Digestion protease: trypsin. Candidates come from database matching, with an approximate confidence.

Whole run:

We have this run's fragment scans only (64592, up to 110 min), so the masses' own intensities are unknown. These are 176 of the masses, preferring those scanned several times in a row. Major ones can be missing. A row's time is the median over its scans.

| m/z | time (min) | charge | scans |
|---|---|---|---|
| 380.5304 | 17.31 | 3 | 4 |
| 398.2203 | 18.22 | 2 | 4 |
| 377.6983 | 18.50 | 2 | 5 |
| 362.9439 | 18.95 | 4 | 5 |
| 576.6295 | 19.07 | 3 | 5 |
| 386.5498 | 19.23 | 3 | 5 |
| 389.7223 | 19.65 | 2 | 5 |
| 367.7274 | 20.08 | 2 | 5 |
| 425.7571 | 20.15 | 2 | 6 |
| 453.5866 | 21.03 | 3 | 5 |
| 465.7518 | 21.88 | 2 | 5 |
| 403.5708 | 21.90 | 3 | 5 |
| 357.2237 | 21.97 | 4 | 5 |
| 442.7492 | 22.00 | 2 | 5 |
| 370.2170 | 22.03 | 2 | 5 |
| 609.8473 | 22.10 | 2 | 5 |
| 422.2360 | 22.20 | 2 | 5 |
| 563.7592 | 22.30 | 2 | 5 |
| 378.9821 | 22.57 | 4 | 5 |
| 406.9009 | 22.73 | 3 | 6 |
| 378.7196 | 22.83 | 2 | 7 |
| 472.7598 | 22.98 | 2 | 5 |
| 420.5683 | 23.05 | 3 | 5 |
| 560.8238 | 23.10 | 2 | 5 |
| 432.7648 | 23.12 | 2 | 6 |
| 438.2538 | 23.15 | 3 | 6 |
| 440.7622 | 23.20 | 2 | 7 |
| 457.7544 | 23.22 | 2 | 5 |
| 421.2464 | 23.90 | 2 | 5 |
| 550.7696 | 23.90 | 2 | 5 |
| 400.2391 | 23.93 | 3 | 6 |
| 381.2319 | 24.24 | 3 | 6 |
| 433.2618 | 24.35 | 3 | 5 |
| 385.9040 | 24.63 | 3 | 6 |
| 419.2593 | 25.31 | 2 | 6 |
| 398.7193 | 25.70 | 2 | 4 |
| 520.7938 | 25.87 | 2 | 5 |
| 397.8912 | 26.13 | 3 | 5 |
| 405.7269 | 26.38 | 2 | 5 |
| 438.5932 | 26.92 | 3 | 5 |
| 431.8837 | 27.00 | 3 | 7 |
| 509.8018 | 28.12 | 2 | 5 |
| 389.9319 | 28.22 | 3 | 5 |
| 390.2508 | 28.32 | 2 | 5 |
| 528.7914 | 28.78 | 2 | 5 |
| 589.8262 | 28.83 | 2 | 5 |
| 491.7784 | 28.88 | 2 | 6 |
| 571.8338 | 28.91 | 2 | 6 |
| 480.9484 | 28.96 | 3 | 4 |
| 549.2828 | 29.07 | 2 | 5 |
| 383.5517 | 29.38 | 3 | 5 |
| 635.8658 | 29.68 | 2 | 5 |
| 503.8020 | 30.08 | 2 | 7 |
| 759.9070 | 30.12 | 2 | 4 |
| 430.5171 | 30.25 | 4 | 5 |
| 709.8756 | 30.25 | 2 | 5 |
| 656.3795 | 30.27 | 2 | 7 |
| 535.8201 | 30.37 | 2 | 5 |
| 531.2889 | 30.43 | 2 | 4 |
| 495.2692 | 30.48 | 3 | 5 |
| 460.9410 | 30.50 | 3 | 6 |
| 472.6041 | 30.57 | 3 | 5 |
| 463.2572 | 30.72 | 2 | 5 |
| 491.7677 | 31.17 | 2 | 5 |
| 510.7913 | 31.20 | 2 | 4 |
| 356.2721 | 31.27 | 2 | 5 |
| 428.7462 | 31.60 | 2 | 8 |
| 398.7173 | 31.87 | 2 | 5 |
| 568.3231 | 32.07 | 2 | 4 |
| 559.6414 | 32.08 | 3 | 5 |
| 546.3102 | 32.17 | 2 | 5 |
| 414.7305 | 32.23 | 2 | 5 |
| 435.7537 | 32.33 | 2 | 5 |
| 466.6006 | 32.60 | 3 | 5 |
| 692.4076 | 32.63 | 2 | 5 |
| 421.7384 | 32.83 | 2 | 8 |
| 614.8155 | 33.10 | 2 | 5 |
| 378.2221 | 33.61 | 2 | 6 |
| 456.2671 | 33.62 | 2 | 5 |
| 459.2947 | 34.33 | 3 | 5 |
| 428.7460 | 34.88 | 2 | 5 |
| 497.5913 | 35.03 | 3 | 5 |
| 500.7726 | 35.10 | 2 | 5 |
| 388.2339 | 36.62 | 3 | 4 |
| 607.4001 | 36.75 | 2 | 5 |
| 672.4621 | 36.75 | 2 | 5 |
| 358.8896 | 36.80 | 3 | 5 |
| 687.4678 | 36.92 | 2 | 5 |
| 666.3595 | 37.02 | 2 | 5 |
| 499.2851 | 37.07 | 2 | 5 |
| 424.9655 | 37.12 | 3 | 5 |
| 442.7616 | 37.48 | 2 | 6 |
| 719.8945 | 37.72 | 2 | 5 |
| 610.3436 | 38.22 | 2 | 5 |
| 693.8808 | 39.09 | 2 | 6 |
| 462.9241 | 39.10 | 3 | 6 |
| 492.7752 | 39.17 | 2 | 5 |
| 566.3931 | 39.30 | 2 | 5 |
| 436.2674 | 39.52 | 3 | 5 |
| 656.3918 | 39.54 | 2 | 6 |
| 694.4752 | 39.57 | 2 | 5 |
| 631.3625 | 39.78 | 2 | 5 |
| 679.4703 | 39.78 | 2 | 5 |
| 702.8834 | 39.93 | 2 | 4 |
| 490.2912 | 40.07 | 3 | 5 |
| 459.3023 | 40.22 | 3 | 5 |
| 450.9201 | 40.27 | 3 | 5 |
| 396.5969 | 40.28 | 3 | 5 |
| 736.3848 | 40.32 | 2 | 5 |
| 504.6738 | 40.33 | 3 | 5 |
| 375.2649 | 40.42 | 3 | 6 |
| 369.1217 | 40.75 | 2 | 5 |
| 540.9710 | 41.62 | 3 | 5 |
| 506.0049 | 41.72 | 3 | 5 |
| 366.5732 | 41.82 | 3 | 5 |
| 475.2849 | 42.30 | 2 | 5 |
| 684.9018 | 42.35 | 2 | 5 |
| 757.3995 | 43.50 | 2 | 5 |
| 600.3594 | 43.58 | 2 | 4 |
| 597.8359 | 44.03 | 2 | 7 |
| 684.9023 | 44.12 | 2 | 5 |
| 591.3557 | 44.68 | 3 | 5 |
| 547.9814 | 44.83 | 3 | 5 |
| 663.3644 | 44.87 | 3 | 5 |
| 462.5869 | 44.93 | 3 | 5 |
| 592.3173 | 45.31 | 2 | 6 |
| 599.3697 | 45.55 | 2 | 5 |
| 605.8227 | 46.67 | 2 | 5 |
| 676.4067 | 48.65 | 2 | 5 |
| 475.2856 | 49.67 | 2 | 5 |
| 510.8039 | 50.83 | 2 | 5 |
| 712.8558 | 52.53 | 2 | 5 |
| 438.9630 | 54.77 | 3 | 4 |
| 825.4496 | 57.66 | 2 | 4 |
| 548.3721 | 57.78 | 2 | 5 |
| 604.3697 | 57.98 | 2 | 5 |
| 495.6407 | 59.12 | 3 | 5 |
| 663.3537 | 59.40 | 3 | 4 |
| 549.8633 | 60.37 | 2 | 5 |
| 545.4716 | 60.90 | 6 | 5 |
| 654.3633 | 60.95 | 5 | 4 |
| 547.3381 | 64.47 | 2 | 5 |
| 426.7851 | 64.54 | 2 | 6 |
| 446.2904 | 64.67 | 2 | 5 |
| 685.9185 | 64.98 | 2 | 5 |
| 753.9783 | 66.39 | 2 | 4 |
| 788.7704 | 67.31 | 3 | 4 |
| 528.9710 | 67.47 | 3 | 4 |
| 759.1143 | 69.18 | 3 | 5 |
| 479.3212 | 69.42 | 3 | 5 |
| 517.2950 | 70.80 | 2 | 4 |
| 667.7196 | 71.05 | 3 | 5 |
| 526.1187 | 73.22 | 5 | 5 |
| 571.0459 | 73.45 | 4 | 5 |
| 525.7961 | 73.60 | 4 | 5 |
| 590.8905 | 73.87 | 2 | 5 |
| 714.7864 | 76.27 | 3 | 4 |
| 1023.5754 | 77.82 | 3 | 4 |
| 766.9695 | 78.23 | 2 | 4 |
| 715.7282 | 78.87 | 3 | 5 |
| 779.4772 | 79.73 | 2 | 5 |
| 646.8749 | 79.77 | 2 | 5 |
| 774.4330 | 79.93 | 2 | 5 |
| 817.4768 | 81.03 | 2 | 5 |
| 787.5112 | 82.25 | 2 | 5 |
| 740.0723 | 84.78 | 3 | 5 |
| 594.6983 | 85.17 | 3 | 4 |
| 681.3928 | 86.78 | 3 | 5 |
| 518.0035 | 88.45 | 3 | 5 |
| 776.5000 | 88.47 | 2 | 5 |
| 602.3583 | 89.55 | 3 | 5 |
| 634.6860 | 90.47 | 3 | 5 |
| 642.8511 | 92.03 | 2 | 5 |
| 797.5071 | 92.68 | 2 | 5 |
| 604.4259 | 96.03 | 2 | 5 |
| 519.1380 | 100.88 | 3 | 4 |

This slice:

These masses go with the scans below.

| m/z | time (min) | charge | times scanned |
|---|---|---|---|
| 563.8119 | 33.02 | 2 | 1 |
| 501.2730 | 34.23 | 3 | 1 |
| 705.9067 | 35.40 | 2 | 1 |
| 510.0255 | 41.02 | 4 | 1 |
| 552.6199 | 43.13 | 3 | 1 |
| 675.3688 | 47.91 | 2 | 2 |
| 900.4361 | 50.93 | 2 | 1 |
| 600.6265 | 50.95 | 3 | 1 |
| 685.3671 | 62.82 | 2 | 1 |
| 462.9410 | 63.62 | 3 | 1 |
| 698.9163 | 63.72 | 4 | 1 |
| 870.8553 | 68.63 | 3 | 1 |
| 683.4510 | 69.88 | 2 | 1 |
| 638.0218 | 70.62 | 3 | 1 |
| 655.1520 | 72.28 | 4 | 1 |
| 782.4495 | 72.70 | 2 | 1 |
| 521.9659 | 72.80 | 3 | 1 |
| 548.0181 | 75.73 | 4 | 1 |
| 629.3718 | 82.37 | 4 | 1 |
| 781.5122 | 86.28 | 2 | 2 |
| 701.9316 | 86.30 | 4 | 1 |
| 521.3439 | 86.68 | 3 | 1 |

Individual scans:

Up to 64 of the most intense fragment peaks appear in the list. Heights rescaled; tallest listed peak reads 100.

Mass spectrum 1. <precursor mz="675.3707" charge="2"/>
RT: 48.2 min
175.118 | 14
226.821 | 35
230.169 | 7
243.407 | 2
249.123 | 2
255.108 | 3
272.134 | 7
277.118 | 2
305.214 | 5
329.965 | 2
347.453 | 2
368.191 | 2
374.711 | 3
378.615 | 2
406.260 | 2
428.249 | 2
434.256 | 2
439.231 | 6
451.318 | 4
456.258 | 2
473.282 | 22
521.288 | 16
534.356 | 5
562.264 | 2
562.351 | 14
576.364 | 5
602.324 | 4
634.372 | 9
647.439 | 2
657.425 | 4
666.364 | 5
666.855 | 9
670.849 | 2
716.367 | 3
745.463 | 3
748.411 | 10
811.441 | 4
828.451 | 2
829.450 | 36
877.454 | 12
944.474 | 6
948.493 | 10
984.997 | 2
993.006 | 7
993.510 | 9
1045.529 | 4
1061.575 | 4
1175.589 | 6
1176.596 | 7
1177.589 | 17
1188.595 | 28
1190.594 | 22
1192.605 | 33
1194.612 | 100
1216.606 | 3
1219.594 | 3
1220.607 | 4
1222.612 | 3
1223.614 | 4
Identified fragments: y1 +R (175.118), y5 (602.324), y6 +N (716.367), y7 +L (829.450), b1 +[TMTpro]-E (434.256), b2 +S (521.288), b3 +L (634.372), b4 +N (748.411), y7-H2O (811.441), a1 (406.260), prec-H2O++ (666.364), prec-NH3++ (666.855), intact tag (305.214)
Peptide: [TMTpro]-ESLNNDVVR
Confidence in the match: low, 60%

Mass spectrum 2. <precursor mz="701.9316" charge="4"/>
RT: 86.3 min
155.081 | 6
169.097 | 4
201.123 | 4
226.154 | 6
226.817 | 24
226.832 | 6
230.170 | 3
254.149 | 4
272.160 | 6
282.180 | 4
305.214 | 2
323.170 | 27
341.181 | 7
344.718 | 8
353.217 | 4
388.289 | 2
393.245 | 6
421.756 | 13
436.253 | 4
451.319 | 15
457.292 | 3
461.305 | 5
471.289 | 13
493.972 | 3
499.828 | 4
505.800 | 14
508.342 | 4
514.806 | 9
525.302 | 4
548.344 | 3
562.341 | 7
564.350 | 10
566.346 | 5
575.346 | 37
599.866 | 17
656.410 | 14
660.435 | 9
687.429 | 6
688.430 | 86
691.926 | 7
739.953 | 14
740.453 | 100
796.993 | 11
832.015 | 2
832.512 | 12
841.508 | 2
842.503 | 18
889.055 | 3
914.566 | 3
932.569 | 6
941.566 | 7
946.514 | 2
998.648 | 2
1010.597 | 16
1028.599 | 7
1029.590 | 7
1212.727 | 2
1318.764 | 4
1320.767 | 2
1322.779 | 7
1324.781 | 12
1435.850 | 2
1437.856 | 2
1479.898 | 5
Identified fragments: y1 +K[TMTpro] (451.319), y2 +D (566.346), y3 +K[TMTpro] (998.648), y3++ (499.828), y4++ +E (564.350), y5++ +A (599.866), y6++ +L (656.410), y7++ +A (691.926), y8 +P (1479.898), y8++ (740.453), y8+++ (493.972), y9++ +L (796.993), y10++ +A (832.512), y11++ +I (889.055), y12++ +S (932.569), b2 +[TMTpro]-GV (461.305), b3 +N (575.346), b4 +L (688.430), b6 +PG (842.503), b7 +V (941.566), b8 +S (1028.599), b10 +IA (1212.727), b8-H2O (1010.597), a4 (660.435), int(PG) (155.081), int(PA) (169.097), int(SI) (201.123), int(PGV) (254.149), int(SIA) (272.160), int(ALP) (282.180), int(PGVS) (341.181), int(ALPA) (353.217), int(PGVSIA) (525.302), int(PALAEK[TMTpro]) (914.566), intact tag (305.214)
Peptide: [TMTpro]-GVNLPGVSIALPALAEK[TMTpro]DK[TMTpro]
Confidence in the match: very high, 99%

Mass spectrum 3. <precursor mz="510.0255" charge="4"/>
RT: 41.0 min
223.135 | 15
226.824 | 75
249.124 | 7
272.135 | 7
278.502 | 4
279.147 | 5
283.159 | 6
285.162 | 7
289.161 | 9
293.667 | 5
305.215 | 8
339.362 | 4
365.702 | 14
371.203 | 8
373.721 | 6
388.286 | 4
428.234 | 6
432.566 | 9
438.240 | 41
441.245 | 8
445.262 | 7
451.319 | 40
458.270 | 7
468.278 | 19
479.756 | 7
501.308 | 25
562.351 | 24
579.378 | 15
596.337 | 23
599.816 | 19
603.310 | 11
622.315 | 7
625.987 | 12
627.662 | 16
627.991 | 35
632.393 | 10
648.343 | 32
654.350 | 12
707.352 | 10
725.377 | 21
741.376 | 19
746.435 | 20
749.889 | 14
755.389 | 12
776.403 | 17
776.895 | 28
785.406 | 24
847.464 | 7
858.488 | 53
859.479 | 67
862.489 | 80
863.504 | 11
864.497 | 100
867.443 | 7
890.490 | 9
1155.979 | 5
Identified fragments: y2 +NR (289.161), y3 +R (445.262), y3++ (223.135), y6++ +IGD (365.702), y8++ +VE (479.756), y11+++ +PTR (438.240), y13++ +GE (749.889), y14++ +A (785.406), b1 +[TMTpro]-Y (468.278), b3 +AG (596.337), b4 +E (725.377), b9++ (654.350), y2-NH3 (272.135), y3-NH3 (428.234), y10-NH3++ (599.816), y11-NH3++ (648.343), y13-NH3++ (741.376), y14-H2O++ (776.403), y14-NH3++ (776.895), intact tag (305.215)
Peptide: [TMTpro]-YAGEPTRVEIGDRNR
Confidence in the match: very high, 99%

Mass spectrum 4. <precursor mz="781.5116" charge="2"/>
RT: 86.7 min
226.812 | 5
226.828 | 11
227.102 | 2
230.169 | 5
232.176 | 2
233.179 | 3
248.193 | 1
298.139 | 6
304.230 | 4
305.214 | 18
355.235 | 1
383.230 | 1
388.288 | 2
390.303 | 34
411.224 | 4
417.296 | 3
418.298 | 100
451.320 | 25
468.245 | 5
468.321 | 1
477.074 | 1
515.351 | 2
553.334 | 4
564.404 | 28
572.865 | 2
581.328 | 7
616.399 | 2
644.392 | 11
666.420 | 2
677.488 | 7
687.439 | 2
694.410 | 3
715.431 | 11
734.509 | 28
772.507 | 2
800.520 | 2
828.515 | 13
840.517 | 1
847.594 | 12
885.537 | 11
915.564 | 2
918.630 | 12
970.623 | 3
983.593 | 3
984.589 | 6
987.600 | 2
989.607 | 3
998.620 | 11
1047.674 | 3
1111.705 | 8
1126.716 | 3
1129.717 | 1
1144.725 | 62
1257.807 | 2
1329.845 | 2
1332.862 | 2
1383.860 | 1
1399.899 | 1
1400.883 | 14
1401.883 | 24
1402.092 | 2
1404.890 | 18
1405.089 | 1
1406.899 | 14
Identified fragments: y1 +K[TMTpro] (451.320), y2 +L (564.404), y3 +I (677.488), y4 +G (734.509), y5 +L (847.594), y6 +A (918.630), y7 +E (1047.674), y8 +P (1144.725), y8++ (572.865), b1 +[TMTpro]-L (418.298), b2 +P (515.351), b3 +E (644.392), b4 +A (715.431), b5 +L (828.515), b6 +G (885.537), b7 +I (998.620), b8 +L (1111.705), y8-H2O (1126.716), a1 (390.303), a3 (616.399), a4 (687.439), a5 (800.520), a7 (970.623), prec-H2O++ (772.507), int(PE) (227.102), int(PEA) (298.139), int(ALGI) (355.235), int(PEAL) (411.224), int(PEALG) (468.245), int(PEALGI) (581.328), intact tag (305.214)
Peptide: [TMTpro]-LPEALGILK[TMTpro]
Confidence in the match: very high, 99%

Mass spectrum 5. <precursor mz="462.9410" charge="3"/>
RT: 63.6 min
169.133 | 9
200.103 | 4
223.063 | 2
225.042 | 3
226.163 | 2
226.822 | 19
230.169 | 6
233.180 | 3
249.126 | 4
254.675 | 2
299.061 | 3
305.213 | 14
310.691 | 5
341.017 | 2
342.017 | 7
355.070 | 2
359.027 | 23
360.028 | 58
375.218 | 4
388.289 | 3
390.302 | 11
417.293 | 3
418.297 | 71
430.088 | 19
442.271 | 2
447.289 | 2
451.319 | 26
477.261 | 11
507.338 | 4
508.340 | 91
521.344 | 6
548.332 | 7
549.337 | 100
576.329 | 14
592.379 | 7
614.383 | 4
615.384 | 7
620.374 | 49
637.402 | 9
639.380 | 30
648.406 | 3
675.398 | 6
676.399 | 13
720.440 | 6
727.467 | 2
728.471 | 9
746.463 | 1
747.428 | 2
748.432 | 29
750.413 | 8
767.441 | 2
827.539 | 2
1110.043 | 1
Identified fragments: y1 +K[TMTpro] (451.319), y1++ (226.163), y2 +G (508.340), y2++ (254.675), y3 +M (639.380), y4 +Q (767.441), b1 +[TMTpro]-L (418.297), b2 +M (549.337), b3 +A (620.374), b4 +Q (748.432), y4-NH3 (750.413), a1 (390.302), a2 (521.344), a3 (592.379), a4 (720.440), int(AQ) (200.103), intact tag (305.213)
Peptide: [TMTpro]-LMAQMGK[TMTpro]
Confidence in the match: very high, 99%

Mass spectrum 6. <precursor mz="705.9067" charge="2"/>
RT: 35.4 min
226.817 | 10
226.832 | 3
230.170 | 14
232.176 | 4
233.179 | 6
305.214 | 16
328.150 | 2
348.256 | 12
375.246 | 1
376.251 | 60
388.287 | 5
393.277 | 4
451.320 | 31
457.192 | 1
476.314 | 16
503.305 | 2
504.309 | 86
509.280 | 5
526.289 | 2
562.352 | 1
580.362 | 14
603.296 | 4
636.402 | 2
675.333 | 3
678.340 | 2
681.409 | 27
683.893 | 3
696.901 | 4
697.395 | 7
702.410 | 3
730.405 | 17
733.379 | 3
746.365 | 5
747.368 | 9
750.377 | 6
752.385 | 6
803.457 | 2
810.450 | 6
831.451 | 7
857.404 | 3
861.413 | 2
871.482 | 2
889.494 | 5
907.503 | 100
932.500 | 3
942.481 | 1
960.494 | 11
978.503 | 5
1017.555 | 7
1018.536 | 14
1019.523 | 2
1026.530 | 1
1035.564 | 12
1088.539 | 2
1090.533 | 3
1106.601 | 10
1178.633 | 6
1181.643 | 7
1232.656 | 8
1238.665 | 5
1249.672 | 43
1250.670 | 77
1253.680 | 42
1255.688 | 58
Identified fragments: y1 +K[TMTpro] (451.320), y2 +E (580.362), y3 +T (681.409), y4 +E (810.450), y5 +P (907.503), y6 +Q (1035.564), b1 +[TMTpro]-A (376.251), b2 +Q (504.309), b4 +PE (730.405), b5 +T (831.451), b6 +E (960.494), y2-H2O (562.352), y5-H2O (889.494), y6-H2O (1017.555), y6-NH3 (1018.536), y6-H2O++ (509.280), b6-H2O (942.481), a1 (348.256), a2 (476.314), a4 (702.410), a5 (803.457), a6 (932.500), prec-H2O++ (696.901), prec-NH3++ (697.395), int(PET) (328.150), int(PETE) (457.192), intact tag (305.214)
Peptide: [TMTpro]-AQPETEK[TMTpro]
Confidence in the match: very high, 99%

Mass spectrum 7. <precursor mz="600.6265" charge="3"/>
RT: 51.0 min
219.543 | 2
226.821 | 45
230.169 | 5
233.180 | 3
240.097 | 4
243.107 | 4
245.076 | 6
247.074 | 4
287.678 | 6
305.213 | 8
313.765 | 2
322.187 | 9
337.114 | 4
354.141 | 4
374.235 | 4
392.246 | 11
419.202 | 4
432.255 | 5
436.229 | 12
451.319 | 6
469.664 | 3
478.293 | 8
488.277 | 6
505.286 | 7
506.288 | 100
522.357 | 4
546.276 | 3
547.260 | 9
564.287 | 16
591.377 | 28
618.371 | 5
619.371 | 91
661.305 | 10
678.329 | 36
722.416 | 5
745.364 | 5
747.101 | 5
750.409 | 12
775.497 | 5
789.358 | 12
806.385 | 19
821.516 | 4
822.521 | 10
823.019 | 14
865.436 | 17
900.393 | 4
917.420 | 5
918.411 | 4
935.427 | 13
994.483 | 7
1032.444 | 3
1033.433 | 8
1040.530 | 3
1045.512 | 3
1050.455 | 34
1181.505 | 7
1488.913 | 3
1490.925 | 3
Identified fragments: y2 +FR (322.187), y3 +N (436.229), y4 +Q (564.287), y5 +N (678.329), y6 +Q (806.385), y7 +E (935.427), y8 +D (1050.455), y9 +M (1181.505), b1 +[TMTpro]-S (392.246), b2 +N (506.288), b3 +L (619.371), b4 +M (750.409), b5 +D (865.436), b6 +E (994.483), y3-NH3 (419.202), y4-H2O (546.276), y4-NH3 (547.260), y5-NH3 (661.305), y6-NH3 (789.358), y7-H2O (917.420), y7-NH3 (918.411), y8-H2O (1032.444), y8-NH3 (1033.433), b2-H2O (488.277), a2 (478.293), a3 (591.377), a4 (722.416), int(QN) (243.107), int(DE) (245.076), int(MD) (247.074), intact tag (305.213)
Peptide: [TMTpro]-SNLMDEQNQNFR
Confidence in the match: very high, 99%

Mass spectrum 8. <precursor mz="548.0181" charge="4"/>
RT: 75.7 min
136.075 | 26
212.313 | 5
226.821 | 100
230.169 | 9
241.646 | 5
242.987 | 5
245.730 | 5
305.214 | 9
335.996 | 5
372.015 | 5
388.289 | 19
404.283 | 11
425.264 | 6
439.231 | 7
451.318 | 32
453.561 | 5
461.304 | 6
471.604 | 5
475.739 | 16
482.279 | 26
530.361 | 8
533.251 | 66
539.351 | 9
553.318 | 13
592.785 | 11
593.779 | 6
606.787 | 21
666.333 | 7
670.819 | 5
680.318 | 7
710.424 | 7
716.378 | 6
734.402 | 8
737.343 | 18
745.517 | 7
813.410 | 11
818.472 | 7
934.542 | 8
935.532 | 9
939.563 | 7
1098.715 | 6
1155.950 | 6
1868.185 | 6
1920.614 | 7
Identified fragments: y3 +IHR (425.264), y4 +G (482.279), y4++ (241.646), y5 +A (553.318), y6 +Y (716.378), b3 +[TMTpro]-Q[Ammonia-loss]SY (666.333), b4 +F (813.410), b5++ +H (475.739), b6++ +D (533.251), b7++ +F (606.787), b8++ +F (680.318), b9++ +N (737.343), immonium Y (136.075), intact tag (305.214)
Peptide: [TMTpro]-Q[Ammonia-loss]SYFHDFFNYAGIHR
Confidence in the match: moderate, 70%

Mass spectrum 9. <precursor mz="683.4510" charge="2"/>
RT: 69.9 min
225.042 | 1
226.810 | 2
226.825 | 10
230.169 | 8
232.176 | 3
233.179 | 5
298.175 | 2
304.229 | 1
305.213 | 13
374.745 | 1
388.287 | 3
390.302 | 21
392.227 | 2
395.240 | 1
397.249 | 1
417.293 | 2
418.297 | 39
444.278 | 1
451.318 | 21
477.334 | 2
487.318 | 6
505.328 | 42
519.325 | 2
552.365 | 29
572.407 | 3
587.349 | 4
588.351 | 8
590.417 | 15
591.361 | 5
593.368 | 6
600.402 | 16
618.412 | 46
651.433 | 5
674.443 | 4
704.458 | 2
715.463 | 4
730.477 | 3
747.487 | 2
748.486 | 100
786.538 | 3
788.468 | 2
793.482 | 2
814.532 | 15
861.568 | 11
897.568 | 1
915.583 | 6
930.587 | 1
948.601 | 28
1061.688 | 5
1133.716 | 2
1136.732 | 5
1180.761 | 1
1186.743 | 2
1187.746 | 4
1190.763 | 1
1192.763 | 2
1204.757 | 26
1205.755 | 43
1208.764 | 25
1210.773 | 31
Identified fragments: y1 +K[TMTpro] (451.318), y2 +T (552.365), y3 +V (651.433), y4 +P (748.486), y4++ (374.745), y5 +L (861.568), y6 +S (948.601), b1 +[TMTpro]-I (418.297), b2 +S (505.328), b3 +L (618.412), b4 +P (715.463), b5 +V (814.532), b6 +T (915.583), y4-H2O (730.477), y6-H2O (930.587), b2-H2O (487.318), b3-H2O (600.402), b6-H2O (897.568), a1 (390.302), a2 (477.334), a3 (590.417), a5 (786.538), prec-H2O++ (674.443), int(SLP) (298.175), intact tag (305.213)
Peptide: [TMTpro]-ISLPVTK[TMTpro]
Confidence in the match: very high, 99%

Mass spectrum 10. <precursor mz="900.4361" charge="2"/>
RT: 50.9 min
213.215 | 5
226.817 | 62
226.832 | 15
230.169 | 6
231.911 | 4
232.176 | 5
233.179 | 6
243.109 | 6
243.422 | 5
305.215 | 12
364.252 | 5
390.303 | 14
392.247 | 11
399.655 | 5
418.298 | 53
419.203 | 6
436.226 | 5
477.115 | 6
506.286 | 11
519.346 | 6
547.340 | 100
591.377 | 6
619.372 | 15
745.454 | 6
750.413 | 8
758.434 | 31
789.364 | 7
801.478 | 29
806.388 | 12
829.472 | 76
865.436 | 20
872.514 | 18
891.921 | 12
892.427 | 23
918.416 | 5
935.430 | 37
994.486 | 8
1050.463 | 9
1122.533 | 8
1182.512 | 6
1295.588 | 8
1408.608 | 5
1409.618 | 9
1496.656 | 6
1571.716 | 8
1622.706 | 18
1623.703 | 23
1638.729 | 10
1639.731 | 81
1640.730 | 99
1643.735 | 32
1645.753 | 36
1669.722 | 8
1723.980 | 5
The same neutral mass as scan 7, in a different charge state and at about the same time. Recurring here: scan 7's b3, b4, b5, b6, y3, y6, y7 and y8.
Identified fragments: y3 +NFR (436.226), y6 +QNQ (806.388), y7 +E (935.430), y8 +D (1050.463), y11 +NLM (1408.608), b1 +[TMTpro]-S (392.247), b2 +N (506.286), b3 +L (619.372), b4 +M (750.413), b5 +D (865.436), b6 +E (994.486), b7 +Q (1122.533), y3-NH3 (419.203), y6-NH3 (789.364), y7-NH3 (918.416), a1 (364.252), a3 (591.377), prec-NH3++ (891.921), intact tag (305.215), prec-NH3++ isotope (892.427)
Peptide: [TMTpro]-SNLMDEQNQNFR
Confidence in the match: very high, 99%

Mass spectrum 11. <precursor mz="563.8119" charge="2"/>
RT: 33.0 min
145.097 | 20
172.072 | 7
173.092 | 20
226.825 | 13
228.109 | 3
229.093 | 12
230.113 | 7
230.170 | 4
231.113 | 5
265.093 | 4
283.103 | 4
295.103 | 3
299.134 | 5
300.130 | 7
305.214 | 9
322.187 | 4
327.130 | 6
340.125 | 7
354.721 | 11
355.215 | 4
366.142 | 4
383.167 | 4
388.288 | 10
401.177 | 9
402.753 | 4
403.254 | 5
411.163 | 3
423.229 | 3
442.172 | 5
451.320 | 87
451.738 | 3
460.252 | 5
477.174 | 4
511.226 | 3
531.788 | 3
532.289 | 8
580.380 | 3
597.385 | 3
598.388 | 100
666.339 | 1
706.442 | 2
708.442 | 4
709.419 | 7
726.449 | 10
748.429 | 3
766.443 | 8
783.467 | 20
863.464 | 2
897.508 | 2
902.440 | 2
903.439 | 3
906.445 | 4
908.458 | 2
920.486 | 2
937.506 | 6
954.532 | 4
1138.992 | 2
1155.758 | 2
Identified fragments: y1 +K[TMTpro] (451.320), y2 +F (598.388), y3 +Q (726.449), y4 +G (783.467), y5 +N (897.508), y6 +G (954.532), b2 +TA (173.092), b3 +G (230.113), b5 +NG (401.177), y2-H2O (580.380), y3-NH3 (709.419), y4-NH3 (766.443), y6-NH3 (937.506), b4-NH3 (327.130), b5-H2O (383.167), b6-H2O (511.226), a2 (145.097), int(GN) (172.072), int(GNG) (229.093), int(NGQ) (300.130), intact tag (305.214)
Peptide: TAGNGQFK[TMTpro]
Confidence in the match: very high, 99%

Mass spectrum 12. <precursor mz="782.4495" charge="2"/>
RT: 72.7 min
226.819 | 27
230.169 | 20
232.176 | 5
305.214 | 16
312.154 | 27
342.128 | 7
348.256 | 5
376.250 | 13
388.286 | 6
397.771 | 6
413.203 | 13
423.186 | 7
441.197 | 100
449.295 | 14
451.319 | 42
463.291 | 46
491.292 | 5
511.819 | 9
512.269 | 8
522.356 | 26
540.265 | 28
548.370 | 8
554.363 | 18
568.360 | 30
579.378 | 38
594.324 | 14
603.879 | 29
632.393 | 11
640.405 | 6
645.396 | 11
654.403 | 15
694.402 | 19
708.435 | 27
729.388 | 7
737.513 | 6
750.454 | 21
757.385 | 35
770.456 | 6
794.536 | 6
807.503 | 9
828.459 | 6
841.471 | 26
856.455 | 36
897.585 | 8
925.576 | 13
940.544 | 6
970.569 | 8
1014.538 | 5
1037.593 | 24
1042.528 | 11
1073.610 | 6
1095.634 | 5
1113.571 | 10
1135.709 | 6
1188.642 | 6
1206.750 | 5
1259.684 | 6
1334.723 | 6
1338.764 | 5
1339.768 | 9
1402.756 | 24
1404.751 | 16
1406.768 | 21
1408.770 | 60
Identified fragments: y1 +K[TMTpro] (451.319), y2 +A (522.356), y3 +W (708.435), y4 +V (807.503), y5 +Y (970.569), y7 +SM (1188.642), b1 +[TMTpro]-A (376.250), b3 +SM (594.324), b4 +Y (757.385), b5 +V (856.455), b6 +W (1042.528), b7 +A (1113.571), a1 (348.256), a4 (729.388), a5 (828.459), a6 (1014.538), intact tag (305.214)
Peptide: [TMTpro]-ASMYVWAK[TMTpro]
Confidence in the match: very high, 99%
Looks chimeric with: [TMTpro]-K[TMTpro]GMPIATPVFDGAK[TMTpro]/3 at m/z 782.13, with y3 (579.378), y4 (694.402), b2 (794.536), y5 (841.471), b3 (925.576), y6 (940.544), y7 (1037.593), b5 (1135.709), b6 (1206.750)

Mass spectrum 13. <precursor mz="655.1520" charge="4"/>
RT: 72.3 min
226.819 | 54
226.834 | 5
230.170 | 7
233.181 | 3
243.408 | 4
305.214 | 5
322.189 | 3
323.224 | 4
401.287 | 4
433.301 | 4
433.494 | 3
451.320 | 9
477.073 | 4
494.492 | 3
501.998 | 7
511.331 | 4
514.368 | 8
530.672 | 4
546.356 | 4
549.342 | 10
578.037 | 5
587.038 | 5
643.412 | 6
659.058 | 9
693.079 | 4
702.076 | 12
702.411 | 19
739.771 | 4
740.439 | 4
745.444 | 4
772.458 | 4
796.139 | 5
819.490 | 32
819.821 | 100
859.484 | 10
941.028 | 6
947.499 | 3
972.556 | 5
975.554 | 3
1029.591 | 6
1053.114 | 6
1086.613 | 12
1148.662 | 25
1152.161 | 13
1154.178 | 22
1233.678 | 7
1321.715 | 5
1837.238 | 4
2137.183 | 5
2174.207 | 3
Identified fragments: y3 +LLR (401.287), y4 +I (514.368), y5 +E (643.412), y6 +E (772.458), y7 +S (859.484), y8 +L (972.556), y9 +G (1029.591), y10 +G (1086.613), y11 +F (1233.678), y14++ +K[TMTpro]QS (941.028), b3+++ +[TMTpro]-K[TMTpro]K[TMTpro]Q (433.301), b5+++ +SF (511.331), b7+++ +GG (549.342), b8+++ +L (587.038), b10+++ +SE (659.058), b11+++ +E (702.076), b12+++ +I (739.771), intact tag (305.214), b11+++ isotope (702.411)
Peptide: [TMTpro]-K[TMTpro]K[TMTpro]QSFGGLSEEILLR
Confidence in the match: very high, 99%

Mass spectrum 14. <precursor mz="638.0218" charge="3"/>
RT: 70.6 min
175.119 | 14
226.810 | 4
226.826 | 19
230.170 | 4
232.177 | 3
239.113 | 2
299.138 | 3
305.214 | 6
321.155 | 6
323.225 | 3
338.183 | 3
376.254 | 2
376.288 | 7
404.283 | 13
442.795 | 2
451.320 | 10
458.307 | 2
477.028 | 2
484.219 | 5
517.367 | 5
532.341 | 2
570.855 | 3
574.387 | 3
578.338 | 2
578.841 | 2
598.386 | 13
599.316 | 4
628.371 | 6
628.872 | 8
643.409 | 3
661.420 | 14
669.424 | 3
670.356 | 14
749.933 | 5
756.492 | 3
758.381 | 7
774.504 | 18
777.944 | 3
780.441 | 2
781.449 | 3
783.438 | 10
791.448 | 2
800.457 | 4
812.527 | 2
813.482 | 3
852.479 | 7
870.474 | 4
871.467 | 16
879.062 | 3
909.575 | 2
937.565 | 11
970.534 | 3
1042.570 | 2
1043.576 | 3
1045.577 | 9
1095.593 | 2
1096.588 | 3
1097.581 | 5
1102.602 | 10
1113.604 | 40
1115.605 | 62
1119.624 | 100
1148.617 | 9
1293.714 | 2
Identified fragments: y1 +K[TMTpro] (451.320), y2 +F (598.386), y3 +A (669.424), y5 +GS (813.482), y7 +TQ (1042.570), b2 +[TMTpro]-YM (599.316), b3 +A (670.356), b4 +L (783.438), b5 +S (870.474), intact tag (305.214)
Peptide: [TMTpro]-YMALSTQGSAFK[TMTpro]
Confidence in the match: high, 90%

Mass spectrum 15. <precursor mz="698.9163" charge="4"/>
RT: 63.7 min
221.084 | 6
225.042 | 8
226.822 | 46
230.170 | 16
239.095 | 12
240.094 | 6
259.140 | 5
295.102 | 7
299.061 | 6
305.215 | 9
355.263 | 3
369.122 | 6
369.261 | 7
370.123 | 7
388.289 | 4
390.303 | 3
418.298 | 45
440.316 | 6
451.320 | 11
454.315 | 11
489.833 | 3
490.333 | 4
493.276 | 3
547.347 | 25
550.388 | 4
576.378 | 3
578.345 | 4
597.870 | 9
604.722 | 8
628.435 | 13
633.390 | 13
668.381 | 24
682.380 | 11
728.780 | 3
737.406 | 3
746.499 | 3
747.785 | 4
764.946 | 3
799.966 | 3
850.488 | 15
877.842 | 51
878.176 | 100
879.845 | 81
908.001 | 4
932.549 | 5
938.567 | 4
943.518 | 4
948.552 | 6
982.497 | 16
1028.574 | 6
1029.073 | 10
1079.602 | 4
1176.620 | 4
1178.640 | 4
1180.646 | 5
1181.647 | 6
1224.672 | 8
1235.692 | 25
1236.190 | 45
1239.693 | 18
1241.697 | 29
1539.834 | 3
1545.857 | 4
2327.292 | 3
Identified fragments: y9 (982.497), y12++ +ALK[TMTpro] (799.966), y13++ +T (850.488), y14++ +D (908.001), y15++ +A (943.518), y17++ +GL (1028.574), b1++ +[TMTpro]-K[TMTpro] (369.261), b3++ +GL (454.315), b4++ +A (489.833), b5++ +D (547.347), b6++ +T (597.870), b7++ +A (633.390), b13+++ (728.780), b14+++ +G (747.785), y2-NH3 (259.140), intact tag (305.215), y17++ isotope (1029.073)
Peptide: [TMTpro]-K[TMTpro]GLADTALK[TMTpro]TANSGYLTR
Confidence in the match: very high, 99%

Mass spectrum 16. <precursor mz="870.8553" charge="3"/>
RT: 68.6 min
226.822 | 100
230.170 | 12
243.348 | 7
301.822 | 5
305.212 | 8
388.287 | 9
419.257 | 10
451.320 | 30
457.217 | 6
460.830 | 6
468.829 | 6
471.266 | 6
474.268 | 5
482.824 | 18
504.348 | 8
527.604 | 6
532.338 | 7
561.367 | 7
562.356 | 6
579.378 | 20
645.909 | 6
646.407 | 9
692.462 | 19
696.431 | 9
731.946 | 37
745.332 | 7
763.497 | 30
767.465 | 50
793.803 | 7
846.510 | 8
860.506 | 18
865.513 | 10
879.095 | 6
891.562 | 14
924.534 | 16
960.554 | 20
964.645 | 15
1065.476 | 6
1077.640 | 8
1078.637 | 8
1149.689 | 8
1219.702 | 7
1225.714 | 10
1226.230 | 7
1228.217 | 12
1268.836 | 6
Identified fragments: y1 +K[TMTpro] (451.320), y2 +Q (579.378), y3 +L (692.462), y4 +A (763.497), y5 +Q (891.562), y6 +W (1077.640), y8 +AA (1219.702), b1 +[TMTpro]-N (419.257), b2 +I (532.338), b3 +K[TMTpro] (964.645), b3++ (482.824), b6++ +PTQ (645.909), b7++ +T (696.431), b8++ +A (731.946), b9++ +A (767.465), b10++ +W (860.506), b11++ +Q (924.534), y2-H2O (561.367), y2-NH3 (562.356), a2 (504.348), int(AAWQ) (457.217), intact tag (305.212), b6++ isotope (646.407), y6 isotope (1078.637)
Peptide: [TMTpro]-NIK[TMTpro]PTQTAAWQALQK[TMTpro]
Confidence in the match: moderate, 75%

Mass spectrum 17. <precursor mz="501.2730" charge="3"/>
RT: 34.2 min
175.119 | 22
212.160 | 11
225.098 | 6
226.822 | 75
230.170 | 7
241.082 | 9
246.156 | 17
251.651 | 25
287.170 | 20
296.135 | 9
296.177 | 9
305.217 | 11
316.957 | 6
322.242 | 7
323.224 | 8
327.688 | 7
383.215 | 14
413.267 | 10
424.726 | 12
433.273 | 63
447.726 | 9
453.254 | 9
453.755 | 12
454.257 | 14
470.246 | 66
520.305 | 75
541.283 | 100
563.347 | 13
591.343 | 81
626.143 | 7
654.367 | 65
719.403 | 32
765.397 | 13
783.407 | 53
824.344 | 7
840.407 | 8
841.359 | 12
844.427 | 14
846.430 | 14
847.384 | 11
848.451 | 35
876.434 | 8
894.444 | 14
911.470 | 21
Identified fragments: y1 +R (175.119), y2 +A (246.156), y3 +H (383.215), y4 +S (470.246), y5 +A (541.283), y6 +L (654.367), y6++ (327.688), y7 +E (783.407), y8 +Q (911.470), b1 +[TMTpro]-Q (433.273), b2 +S (520.305), b3 +A (591.343), b4 +Q (719.403), b5 +E (848.451), y7-H2O (765.397), y8-NH3 (894.444), y8-NH3++ (447.726), a3 (563.347), int(SH) (225.098), int(ASH) (296.135), intact tag (305.217)
Peptide: [TMTpro]-QSAQELASHAR
Confidence in the match: very high, 99%

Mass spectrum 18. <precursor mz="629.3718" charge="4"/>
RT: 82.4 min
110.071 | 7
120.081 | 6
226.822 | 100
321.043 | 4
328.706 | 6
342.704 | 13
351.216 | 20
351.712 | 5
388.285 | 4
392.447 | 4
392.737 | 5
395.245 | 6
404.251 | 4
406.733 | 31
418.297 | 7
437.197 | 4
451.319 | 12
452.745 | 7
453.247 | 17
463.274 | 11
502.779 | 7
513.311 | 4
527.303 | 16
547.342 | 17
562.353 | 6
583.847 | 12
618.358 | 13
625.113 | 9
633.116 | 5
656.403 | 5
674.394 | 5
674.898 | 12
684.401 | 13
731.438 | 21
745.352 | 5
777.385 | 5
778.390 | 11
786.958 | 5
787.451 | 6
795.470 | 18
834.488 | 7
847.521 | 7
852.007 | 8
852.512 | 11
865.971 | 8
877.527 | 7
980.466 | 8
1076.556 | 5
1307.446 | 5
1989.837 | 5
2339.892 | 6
Identified fragments: y8++ (618.358), y9++ +L (674.898), y10++ +L (731.438), y11++ +Q (795.470), y12++ +L (852.007), b1 +[TMTpro]-L (418.297), b2 +E (547.342), b3 +H (684.401), b3++ (342.704), b4++ +Q (406.733), b5++ +L (463.274), b6++ +Q (527.303), b7++ +L (583.847), y11-NH3++ (786.958), a3 (656.403), prec-NH3++++ (625.113), immonium H (110.071), y12++ isotope (852.512)
Peptide: [TMTpro]-LEHQLQLLQEAVNSK[TMTpro]R
Confidence in the match: very high, 99%

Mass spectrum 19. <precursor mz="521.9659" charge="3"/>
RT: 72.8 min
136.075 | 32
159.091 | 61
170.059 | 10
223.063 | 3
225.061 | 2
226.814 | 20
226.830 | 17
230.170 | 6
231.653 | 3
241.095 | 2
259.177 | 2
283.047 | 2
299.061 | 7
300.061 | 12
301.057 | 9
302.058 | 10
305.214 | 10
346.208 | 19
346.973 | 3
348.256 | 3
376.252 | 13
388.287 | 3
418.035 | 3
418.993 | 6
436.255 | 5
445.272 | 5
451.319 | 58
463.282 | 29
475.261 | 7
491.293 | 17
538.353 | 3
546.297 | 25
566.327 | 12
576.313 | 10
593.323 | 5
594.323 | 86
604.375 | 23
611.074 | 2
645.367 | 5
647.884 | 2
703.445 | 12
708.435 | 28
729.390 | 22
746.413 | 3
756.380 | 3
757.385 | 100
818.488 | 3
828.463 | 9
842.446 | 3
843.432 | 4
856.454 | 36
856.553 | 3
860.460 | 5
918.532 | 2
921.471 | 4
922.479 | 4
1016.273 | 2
Same neutral mass as scan 12, at another charge and at about the same time. The peaks in common include that scan's b1, b3, b4, b5, y1 and y3.
Identified fragments: y1 +K[TMTpro] (451.319), y3 +WA (708.435), b1 +[TMTpro]-A (376.252), b2 +S (463.282), b3 +M (594.323), b4 +Y (757.385), b5 +V (856.454), y3-NH3++ (346.208), b2-H2O (445.272), b3-H2O (576.313), a1 (348.256), a3 (566.327), a4 (729.390), a5 (828.463), immonium Y (136.075), immonium W (159.091), intact tag (305.214)
Peptide: [TMTpro]-ASMYVWAK[TMTpro]
Confidence in the match: very high, 98%

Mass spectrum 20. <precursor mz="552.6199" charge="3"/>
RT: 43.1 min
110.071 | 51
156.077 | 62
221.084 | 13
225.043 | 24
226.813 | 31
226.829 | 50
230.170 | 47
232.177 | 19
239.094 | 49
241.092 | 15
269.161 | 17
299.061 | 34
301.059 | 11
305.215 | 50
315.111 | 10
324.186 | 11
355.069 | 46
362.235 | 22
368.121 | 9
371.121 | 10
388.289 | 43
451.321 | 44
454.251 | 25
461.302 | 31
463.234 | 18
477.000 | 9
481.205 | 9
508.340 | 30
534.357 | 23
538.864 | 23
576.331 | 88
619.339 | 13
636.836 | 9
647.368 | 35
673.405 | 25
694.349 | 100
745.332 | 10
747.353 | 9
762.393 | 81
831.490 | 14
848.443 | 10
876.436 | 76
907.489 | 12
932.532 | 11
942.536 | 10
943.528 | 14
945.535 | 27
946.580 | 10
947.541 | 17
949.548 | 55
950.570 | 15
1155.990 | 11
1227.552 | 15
Identified fragments: y1 +H (156.077), y2 +L (269.161), b5 (907.489), b5++ (454.251), b8++ +IHD (636.836), b9++ +D (694.349), y4-H2O (481.205), immonium H (110.071), intact tag (305.215)
Peptide: [TMTpro]-YRPADIHDDLH
Confidence in the match: high, 90%

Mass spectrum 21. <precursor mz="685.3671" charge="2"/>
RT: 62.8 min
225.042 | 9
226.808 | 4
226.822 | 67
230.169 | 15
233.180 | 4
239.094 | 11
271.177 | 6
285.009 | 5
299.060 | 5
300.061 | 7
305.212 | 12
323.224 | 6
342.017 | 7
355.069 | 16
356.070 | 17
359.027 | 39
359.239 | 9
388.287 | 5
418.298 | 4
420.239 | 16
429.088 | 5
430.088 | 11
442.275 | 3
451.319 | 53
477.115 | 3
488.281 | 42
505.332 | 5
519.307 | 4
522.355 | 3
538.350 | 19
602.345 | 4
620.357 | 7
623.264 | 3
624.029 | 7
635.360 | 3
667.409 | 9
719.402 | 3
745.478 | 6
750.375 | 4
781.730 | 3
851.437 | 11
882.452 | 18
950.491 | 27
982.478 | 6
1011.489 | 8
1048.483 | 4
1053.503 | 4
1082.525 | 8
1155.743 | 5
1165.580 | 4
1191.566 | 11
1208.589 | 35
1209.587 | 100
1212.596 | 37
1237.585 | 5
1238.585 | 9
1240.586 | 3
Identified fragments: y3 +ALR (359.239), y4 +E (488.281), y6 +FD (750.375), y8 +VT (950.491), b1 +[TMTpro]-D (420.239), b2 +V (519.307), b3 +T (620.357), b5 +FD (882.452), b6 +E (1011.489), b7 +A (1082.525), y2-NH3 (271.177), b3-H2O (602.345), intact tag (305.212)
Peptide: [TMTpro]-DVTFDEALR
Confidence in the match: very high, 99%

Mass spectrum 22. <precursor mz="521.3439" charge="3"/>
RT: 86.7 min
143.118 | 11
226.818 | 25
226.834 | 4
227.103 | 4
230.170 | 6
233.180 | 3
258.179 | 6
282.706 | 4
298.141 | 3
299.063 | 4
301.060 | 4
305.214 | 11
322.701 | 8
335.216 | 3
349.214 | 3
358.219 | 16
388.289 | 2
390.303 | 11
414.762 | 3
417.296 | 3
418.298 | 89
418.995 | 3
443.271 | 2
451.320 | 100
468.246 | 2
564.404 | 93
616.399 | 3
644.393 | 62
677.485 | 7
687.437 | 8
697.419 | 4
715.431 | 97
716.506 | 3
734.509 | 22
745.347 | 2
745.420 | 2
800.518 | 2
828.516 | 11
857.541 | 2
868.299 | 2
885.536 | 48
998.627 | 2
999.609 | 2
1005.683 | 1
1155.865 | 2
The same neutral mass as scan 4, in a different charge state and at about the same time. Shared peaks include that scan's b4, b5, b6, b7, y1, y2, y3 and y4.
Identified fragments: y1 +K[TMTpro] (451.320), y2 +L (564.404), y2++ (282.706), y3 +I (677.485), y4 +G (734.509), b1 +[TMTpro]-L (418.298), b3 +PE (644.393), b4 +A (715.431), b5 +L (828.516), b6 +G (885.536), b7 +I (998.627), b4-H2O (697.419), a1 (390.303), a3 (616.399), a4 (687.437), a5 (800.518), a6 (857.541), int(PE) (227.103), int(PEA) (298.141), int(PEALG) (468.246), intact tag (305.214)
Peptide: [TMTpro]-LPEALGILK[TMTpro]
Confidence in the match: very high, 99%

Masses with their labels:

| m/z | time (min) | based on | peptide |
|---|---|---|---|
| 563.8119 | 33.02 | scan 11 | TAGNGQFK[TMTpro] |
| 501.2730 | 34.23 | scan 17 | [TMTpro]-QSAQELASHAR |
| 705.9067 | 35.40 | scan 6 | [TMTpro]-AQPETEK[TMTpro] |
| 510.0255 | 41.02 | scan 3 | [TMTpro]-YAGEPTRVEIGDRNR |
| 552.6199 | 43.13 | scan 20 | [TMTpro]-YRPADIHDDLH |
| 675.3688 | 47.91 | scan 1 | [TMTpro]-ESLNNDVVR (uncertain) |
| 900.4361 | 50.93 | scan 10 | [TMTpro]-SNLMDEQNQNFR |
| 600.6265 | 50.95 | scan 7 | [TMTpro]-SNLMDEQNQNFR |
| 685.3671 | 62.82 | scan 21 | [TMTpro]-DVTFDEALR |
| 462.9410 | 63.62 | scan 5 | [TMTpro]-LMAQMGK[TMTpro] |
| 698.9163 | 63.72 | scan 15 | [TMTpro]-K[TMTpro]GLADTALK[TMTpro]TANSGYLTR |
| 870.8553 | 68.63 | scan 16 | [TMTpro]-NIK[TMTpro]PTQTAAWQALQK[TMTpro] (uncertain) |
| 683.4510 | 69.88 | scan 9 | [TMTpro]-ISLPVTK[TMTpro] |
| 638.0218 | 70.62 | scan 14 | [TMTpro]-YMALSTQGSAFK[TMTpro] |
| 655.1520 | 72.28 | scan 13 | [TMTpro]-K[TMTpro]K[TMTpro]QSFGGLSEEILLR |
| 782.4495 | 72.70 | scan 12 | [TMTpro]-ASMYVWAK[TMTpro] |
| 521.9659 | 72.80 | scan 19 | [TMTpro]-ASMYVWAK[TMTpro] |
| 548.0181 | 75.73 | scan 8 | [TMTpro]-Q[Ammonia-loss]SYFHDFFNYAGIHR (uncertain) |
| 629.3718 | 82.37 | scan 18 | [TMTpro]-LEHQLQLLQEAVNSK[TMTpro]R |
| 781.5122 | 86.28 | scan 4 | [TMTpro]-LPEALGILK[TMTpro] |
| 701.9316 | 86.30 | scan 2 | [TMTpro]-GVNLPGVSIALPALAEK[TMTpro]DK[TMTpro] |
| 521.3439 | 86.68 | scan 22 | [TMTpro]-LPEALGILK[TMTpro] |